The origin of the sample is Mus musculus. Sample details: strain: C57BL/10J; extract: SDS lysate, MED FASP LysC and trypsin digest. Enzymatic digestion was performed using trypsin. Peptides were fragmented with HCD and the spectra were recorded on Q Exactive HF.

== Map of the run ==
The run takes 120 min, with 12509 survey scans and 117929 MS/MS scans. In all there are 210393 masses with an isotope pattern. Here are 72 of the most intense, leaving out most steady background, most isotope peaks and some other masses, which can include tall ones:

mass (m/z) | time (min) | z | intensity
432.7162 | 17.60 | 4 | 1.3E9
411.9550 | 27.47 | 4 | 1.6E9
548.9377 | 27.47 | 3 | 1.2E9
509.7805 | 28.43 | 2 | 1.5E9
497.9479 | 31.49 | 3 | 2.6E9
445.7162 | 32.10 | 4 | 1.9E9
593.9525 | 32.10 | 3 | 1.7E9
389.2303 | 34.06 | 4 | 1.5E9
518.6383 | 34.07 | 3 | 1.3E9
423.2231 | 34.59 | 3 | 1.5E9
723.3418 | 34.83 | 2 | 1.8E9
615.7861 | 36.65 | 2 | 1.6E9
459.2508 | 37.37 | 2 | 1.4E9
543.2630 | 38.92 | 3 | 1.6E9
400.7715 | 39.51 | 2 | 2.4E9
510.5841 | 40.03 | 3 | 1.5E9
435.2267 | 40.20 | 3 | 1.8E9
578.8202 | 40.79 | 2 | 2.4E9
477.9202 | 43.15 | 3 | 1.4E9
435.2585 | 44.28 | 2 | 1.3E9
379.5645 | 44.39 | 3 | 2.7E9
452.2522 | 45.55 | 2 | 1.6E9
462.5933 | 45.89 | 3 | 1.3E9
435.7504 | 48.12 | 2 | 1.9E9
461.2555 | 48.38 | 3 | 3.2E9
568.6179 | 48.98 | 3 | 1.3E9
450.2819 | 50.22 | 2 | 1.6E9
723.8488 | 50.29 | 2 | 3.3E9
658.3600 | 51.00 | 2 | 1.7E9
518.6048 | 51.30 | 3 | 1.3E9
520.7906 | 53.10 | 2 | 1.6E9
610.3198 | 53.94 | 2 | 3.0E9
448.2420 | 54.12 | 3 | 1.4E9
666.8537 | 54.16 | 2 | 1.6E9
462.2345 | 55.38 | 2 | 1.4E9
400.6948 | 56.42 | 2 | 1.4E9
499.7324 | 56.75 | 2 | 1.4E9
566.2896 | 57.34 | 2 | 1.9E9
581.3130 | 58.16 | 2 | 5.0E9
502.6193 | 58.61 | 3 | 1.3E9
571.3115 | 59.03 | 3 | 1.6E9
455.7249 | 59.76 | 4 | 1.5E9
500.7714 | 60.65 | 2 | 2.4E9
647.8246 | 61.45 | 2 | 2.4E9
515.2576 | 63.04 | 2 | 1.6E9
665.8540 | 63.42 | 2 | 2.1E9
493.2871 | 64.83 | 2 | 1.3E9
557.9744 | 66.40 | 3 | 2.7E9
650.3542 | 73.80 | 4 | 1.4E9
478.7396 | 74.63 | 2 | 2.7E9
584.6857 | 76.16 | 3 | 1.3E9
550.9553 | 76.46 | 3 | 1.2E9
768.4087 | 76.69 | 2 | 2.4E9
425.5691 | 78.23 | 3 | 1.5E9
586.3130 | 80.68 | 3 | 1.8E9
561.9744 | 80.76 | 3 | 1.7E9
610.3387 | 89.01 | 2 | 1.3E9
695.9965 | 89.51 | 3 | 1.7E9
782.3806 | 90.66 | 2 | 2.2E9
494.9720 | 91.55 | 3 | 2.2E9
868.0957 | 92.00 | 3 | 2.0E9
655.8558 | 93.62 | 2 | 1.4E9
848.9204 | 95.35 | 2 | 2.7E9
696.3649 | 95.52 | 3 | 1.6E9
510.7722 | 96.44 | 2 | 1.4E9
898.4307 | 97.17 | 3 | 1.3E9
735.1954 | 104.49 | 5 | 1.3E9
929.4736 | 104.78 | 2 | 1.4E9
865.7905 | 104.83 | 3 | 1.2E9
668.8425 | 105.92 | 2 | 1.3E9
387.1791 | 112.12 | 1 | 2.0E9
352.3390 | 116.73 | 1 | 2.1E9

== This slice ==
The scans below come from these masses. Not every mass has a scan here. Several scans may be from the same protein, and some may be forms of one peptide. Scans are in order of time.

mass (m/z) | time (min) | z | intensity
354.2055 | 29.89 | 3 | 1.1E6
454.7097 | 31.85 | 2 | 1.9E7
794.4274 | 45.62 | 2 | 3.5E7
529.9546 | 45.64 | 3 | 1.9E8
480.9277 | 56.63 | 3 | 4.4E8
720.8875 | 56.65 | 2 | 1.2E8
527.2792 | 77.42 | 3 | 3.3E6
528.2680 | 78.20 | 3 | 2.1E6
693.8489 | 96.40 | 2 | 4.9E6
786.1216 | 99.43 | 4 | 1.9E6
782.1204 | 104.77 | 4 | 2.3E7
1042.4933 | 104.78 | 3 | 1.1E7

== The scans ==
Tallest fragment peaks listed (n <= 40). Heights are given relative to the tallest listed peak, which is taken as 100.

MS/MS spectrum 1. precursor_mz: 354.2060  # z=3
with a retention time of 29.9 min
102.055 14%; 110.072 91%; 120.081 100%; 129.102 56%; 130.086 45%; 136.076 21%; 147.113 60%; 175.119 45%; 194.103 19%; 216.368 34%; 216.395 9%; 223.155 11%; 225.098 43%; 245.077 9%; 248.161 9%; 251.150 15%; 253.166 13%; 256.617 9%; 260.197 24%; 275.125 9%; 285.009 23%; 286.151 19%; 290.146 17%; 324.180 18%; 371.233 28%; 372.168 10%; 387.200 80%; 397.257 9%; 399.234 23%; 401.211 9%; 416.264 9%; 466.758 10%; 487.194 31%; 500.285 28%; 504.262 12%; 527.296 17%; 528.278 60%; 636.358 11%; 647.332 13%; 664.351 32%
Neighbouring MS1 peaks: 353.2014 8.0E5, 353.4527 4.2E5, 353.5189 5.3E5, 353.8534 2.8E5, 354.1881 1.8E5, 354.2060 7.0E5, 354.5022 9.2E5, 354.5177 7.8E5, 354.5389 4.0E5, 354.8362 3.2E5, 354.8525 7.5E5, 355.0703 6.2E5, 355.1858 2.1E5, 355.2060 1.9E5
Match: REIQHHLK, 0.99
From: Endophilin-A1 (Sh3gl2, Q62420)
Ions assigned: 147.113 (y1) | 260.197 (y2) | 397.257 (y3) | 286.151 (b2) | 399.234 (b3) | 527.296 (b4) | 664.351 (b5) | 401.211 (b6++) | 129.102 (y1-H2O) | 130.086 (y1-NH3) | 647.332 (b5-NH3) | 636.358 (a5) | 102.055 (E immonium) | 110.072 (H immonium)

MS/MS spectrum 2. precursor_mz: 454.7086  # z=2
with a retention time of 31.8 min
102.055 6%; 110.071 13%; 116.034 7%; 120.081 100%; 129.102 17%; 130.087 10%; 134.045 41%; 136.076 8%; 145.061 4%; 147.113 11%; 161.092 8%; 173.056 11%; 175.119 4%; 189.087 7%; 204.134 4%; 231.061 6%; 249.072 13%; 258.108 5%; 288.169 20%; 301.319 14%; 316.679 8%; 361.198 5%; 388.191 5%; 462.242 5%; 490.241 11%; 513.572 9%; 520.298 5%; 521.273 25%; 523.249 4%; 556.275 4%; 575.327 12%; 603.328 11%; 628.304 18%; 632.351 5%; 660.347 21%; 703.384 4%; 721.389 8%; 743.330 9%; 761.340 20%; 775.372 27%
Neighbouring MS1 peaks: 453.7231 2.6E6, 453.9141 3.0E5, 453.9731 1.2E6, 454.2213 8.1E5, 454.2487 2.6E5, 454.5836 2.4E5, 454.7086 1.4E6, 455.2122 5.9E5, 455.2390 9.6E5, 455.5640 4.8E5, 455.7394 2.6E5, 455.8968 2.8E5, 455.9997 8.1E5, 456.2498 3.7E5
Match: FGRELGDD, 0.99
From: Endophilin-A1 (Sh3gl2, Q62420)
Ions assigned: 134.045 (y1) | 249.072 (y2) | 761.340 (y7) | 361.198 (b3) | 490.241 (b4) | 603.328 (b5) | 660.347 (b6) | 775.372 (b7) | 388.191 (b7++) | 116.034 (y1-H2O) | 231.061 (y2-H2O) | 743.330 (y7-H2O) | 462.242 (a4) | 575.327 (a5) | 632.351 (a6) | 145.061 (int. GD-CO) | 173.056 (int. GD) | 102.055 (E immonium) | 120.081 (F immonium)

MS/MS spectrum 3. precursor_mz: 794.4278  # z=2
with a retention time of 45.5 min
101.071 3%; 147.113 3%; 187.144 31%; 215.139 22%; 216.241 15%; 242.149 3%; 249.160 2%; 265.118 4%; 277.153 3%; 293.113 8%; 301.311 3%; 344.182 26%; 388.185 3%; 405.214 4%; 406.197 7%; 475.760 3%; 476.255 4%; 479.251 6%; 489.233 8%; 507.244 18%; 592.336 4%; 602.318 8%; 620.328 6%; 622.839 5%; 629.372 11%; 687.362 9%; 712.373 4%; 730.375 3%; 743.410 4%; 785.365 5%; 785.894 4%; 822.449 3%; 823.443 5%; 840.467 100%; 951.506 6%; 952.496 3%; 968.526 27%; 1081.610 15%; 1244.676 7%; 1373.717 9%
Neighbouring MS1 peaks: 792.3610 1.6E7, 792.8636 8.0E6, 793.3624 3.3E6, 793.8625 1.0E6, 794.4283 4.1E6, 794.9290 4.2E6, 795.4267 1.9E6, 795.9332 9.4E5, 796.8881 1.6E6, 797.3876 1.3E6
Match: TIEYLQPNPASRAK, 0.99
From: Endophilin-A1 (Sh3gl2, Q62420) (or a close relative)
Ions assigned: 147.113 (y1) | 629.372 (y6) | 743.410 (y7) | 840.467 (y8) | 968.526 (y9) | 1081.610 (y10) | 1244.676 (y11) | 622.839 (y11++) | 1373.717 (y12) | 687.362 (y12++) | 215.139 (b2) | 344.182 (b3) | 507.244 (b4) | 620.328 (b5) | 823.443 (y8-NH3) | 951.506 (y9-NH3) | 475.760 (y9-H2O++) | 476.255 (y9-NH3++) | 489.233 (b4-H2O) | 602.318 (b5-H2O) | 730.375 (b6-H2O) | 712.373 (b13-H2O++) | 187.144 (a2) | 479.251 (a4) | 592.336 (a5) | 242.149 (int. LQ) | 249.160 (int. YL-CO) | 265.118 (int. EY-CO) | 277.153 (int. YL) | 293.113 (int. EY) | 388.185 (int. IEY-H2O) | 405.214 (int. YLQ) | 406.197 (int. IEY) | 101.071 (Q immonium)

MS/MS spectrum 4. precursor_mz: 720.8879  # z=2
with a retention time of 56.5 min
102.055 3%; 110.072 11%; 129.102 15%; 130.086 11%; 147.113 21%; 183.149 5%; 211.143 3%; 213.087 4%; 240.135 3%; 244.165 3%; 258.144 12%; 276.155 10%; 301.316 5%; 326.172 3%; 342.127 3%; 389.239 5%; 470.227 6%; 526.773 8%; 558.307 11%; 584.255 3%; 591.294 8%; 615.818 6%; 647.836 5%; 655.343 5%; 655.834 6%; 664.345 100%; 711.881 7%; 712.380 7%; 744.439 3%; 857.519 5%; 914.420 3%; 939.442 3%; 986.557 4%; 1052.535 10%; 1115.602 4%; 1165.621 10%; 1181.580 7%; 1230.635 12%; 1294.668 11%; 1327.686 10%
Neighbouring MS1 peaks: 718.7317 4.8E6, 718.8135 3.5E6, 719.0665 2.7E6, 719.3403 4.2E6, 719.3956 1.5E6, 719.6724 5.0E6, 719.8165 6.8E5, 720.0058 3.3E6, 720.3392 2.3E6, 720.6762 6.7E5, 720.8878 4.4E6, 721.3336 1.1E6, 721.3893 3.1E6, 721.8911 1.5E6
Match: IPDEELRQALEK, 0.99
From: Endophilin-A1 (Sh3gl2, Q62420) (or a close relative)
Ions assigned: 147.113 (y1) | 276.155 (y2) | 389.239 (y3) | 744.439 (y6) | 857.519 (y7) | 986.557 (y8) | 1115.602 (y9) | 558.307 (y9++) | 1230.635 (y10) | 615.818 (y10++) | 1327.686 (y11) | 664.345 (y11++) | 211.143 (b2) | 326.172 (b3) | 584.255 (b5) | 1052.535 (b9) | 526.773 (b9++) | 1165.621 (b10) | 1294.668 (b11) | 647.836 (b11++) | 129.102 (y1-H2O) | 130.086 (y1-NH3) | 258.144 (y2-H2O) | 655.343 (y11-H2O++) | 655.834 (y11-NH3++) | 183.149 (a2) | 711.881 (p-H2O++) | 712.380 (p-NH3++) | 213.087 (int. PD) | 342.127 (int. PDE) | 102.055 (E immonium)

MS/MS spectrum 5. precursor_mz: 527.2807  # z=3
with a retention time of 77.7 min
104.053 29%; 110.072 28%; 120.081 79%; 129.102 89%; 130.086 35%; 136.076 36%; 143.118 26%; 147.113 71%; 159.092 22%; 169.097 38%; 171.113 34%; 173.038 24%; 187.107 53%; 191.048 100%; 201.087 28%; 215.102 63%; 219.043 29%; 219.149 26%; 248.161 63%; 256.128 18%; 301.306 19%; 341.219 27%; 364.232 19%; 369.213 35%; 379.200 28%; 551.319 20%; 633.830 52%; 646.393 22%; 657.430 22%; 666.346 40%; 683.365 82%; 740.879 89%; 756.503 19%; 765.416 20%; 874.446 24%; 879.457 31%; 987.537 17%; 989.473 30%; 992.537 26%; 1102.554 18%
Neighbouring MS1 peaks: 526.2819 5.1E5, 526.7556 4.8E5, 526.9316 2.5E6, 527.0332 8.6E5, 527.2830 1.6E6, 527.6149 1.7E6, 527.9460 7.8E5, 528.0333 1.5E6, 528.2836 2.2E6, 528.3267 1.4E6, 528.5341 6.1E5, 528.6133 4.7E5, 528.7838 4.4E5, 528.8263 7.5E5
Match: VDVTSRAVMEIMTK, 0.90
From: Endophilin-A1 (Sh3gl2, Q62420)
Ions assigned: 147.113 (y1) | 248.161 (y2) | 379.200 (y3) | 633.830 (y11++) | 683.365 (y12++) | 740.879 (y13++) | 215.102 (b2) | 129.102 (y1-H2O) | 130.086 (y1-NH3) | 187.107 (a2) | 104.053 (M immonium)

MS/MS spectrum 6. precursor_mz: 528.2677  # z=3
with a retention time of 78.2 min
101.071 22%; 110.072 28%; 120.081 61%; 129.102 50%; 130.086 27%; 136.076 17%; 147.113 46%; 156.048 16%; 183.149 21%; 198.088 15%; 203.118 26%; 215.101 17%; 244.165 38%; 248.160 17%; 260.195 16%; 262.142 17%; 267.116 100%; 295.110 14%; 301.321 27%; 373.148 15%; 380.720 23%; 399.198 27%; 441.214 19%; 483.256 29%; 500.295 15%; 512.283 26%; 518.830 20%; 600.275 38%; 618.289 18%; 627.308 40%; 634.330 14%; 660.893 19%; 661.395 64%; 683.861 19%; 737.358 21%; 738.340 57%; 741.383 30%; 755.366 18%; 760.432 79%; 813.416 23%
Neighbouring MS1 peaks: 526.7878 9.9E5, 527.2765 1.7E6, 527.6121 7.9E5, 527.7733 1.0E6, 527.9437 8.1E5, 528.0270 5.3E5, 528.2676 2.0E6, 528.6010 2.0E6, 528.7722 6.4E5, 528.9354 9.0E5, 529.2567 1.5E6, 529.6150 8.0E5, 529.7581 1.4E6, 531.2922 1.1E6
Match: QNFIDPLQN(deam)LHDK, 0.99
From: Endophilin-A1 (Sh3gl2, Q62420)
Ions assigned: 147.113 (y1) | 262.142 (y2) | 399.198 (y3) | 512.283 (y4) | 627.308 (y5) | 755.366 (y6) | 483.256 (y8++) | 618.289 (b5) | 129.102 (y1-H2O) | 130.086 (y1-NH3) | 737.358 (y6-H2O) | 738.340 (y6-NH3) | 373.148 (b3-NH3) | 600.275 (b5-H2O) | 101.071 (a1) | 110.072 (H immonium) | 120.081 (F immonium)

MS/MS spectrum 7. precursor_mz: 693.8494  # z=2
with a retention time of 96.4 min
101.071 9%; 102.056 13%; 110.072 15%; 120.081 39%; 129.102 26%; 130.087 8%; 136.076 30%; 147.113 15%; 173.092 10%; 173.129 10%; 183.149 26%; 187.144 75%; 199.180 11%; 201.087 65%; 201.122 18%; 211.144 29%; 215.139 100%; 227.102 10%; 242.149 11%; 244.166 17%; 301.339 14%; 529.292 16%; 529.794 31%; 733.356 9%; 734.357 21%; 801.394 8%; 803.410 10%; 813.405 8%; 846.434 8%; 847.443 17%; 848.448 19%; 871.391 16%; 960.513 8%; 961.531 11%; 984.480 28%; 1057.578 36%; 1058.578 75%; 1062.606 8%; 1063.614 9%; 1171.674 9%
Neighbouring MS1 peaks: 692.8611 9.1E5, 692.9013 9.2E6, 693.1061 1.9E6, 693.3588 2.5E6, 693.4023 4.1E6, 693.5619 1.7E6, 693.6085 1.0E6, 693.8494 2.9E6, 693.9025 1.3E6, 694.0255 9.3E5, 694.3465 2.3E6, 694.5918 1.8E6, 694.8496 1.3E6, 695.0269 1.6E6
Match: GPGYPQAEALLAEA, 0.60 / something else, 0.40
From: Endophilin-A1 (Sh3gl2, Q62420), if the peptide is right
Ions assigned: 871.391 (b9) | 984.480 (b10) | 201.087 (y2-H2O) | 101.071 (Q immonium) | 102.056 (E immonium) | 136.076 (Y immonium)

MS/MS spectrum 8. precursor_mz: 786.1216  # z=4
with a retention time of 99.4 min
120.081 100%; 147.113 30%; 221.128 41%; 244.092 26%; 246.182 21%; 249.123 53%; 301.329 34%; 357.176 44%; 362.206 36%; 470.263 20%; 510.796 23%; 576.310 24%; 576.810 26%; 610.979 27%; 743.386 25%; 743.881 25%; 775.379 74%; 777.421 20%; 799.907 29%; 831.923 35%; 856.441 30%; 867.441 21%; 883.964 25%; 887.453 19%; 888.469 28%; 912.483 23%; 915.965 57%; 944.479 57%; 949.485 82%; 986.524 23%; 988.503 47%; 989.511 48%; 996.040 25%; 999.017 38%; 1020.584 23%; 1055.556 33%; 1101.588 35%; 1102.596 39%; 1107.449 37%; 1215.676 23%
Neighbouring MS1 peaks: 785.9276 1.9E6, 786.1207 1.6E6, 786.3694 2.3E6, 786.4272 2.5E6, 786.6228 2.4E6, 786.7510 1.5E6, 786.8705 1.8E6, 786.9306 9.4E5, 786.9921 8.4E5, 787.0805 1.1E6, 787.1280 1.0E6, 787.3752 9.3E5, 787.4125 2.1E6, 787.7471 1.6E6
Match: FGRELGDDCNFGPALGEVGEAM(ox)RELSEVK, 0.90
From: Endophilin-A1 (Sh3gl2, Q62420)
Ions assigned: 147.113 (y1) | 246.182 (y2) | 831.923 (y15++) | 867.441 (y16++) | 915.965 (y17++) | 610.979 (y17+++) | 944.479 (y18++) | 775.379 (b7) | 1107.449 (b10) | 989.511 (y8-H2O) | 883.964 (y17-CH4SO++) | 912.483 (y18-CH4SO++) | 357.176 (int. VGEA) | 120.081 (F immonium)

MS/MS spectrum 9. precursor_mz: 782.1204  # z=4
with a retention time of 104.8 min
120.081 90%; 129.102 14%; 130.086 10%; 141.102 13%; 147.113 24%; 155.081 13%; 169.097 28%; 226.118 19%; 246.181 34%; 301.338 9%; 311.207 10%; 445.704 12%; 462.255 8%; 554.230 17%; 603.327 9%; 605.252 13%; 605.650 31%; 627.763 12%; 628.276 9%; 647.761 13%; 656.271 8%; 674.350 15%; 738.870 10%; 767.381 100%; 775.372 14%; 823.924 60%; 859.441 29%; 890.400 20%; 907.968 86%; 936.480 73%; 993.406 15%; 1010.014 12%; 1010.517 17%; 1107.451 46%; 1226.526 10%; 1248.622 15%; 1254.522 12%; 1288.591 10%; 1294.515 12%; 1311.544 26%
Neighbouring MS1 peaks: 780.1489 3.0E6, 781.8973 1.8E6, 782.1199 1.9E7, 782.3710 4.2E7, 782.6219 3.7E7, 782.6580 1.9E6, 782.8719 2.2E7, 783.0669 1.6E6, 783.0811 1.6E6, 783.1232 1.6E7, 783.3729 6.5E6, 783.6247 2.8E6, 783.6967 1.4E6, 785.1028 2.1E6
Relative to scan 8, the neutral mass is about 16.00 Da lighter. Shared peaks include scan 8's b7, b10, y1 and y2. Shifted by that mass, divided by the ion's charge: scan 8's y15++ to 823.924, y16++ to 859.441, y17++ to 907.968, y17+++ to 605.650, y18++ to 936.480.
Match: FGRELGDDCNFGPALGEVGEAMRELSEVK, 0.99
From: Endophilin-A1 (Sh3gl2, Q62420)
Ions assigned: 147.113 (y1) | 246.181 (y2) | 462.255 (y4) | 1248.622 (y11) | 674.350 (y12++) | 738.870 (y13++) | 767.381 (y14++) | 823.924 (y15++) | 859.441 (y16++) | 907.968 (y17++) | 605.650 (y17+++) | 936.480 (y18++) | 1010.014 (y19++) | 603.327 (b5) | 775.372 (b7) | 890.400 (b8) | 445.704 (b8++) | 993.406 (b9) | 1107.451 (b10) | 554.230 (b10++) | 1254.522 (b11) | 627.763 (b11++) | 1311.544 (b12) | 656.271 (b12++) | 129.102 (y1-H2O) | 130.086 (y1-NH3) | 1294.515 (b12-NH3) | 647.761 (b12-NH3++) | 1226.526 (a11) | 141.102 (int. PA-CO) | 155.081 (int. GP) | 169.097 (int. PA) | 226.118 (int. GPA) | 120.081 (F immonium) | 1010.517 (y19++ 13C)

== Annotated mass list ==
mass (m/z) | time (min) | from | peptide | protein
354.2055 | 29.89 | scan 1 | REIQHHLK | Sh3gl2
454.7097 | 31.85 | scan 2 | FGRELGDD | Sh3gl2
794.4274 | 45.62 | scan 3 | TIEYLQPNPASRAK | Sh3gl2 (or a close relative)
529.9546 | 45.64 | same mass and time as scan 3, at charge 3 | TIEYLQPNPASRAK | Sh3gl2 (or a close relative)
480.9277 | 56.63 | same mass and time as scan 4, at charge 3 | IPDEELRQALEK | Sh3gl2 (or a close relative)
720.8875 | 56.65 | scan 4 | IPDEELRQALEK | Sh3gl2 (or a close relative)
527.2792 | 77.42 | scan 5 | VDVTSRAVMEIMTK | Sh3gl2
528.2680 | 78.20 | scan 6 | QNFIDPLQN(deam)LHDK | Sh3gl2
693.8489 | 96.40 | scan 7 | GPGYPQAEALLAEA (uncertain) | Sh3gl2, if the peptide is right
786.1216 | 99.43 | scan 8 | FGRELGDDCNFGPALGEVGEAM(ox)RELSEVK | Sh3gl2
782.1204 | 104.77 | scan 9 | FGRELGDDCNFGPALGEVGEAMRELSEVK | Sh3gl2
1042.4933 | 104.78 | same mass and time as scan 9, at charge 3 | FGRELGDDCNFGPALGEVGEAMRELSEVK | Sh3gl2

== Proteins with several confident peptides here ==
- Scans 1, 2, 3, 4, 5, 6, 8 and 9: 7 peptides of Endophilin-A1 (Sh3gl2, Q62420). These scans cover residues 40-67, 100-128, 137-149, 152-159 and 178-189 of its 352 residues. 2 of the peptides could also come from a close relative. Scan 7 may belong here too.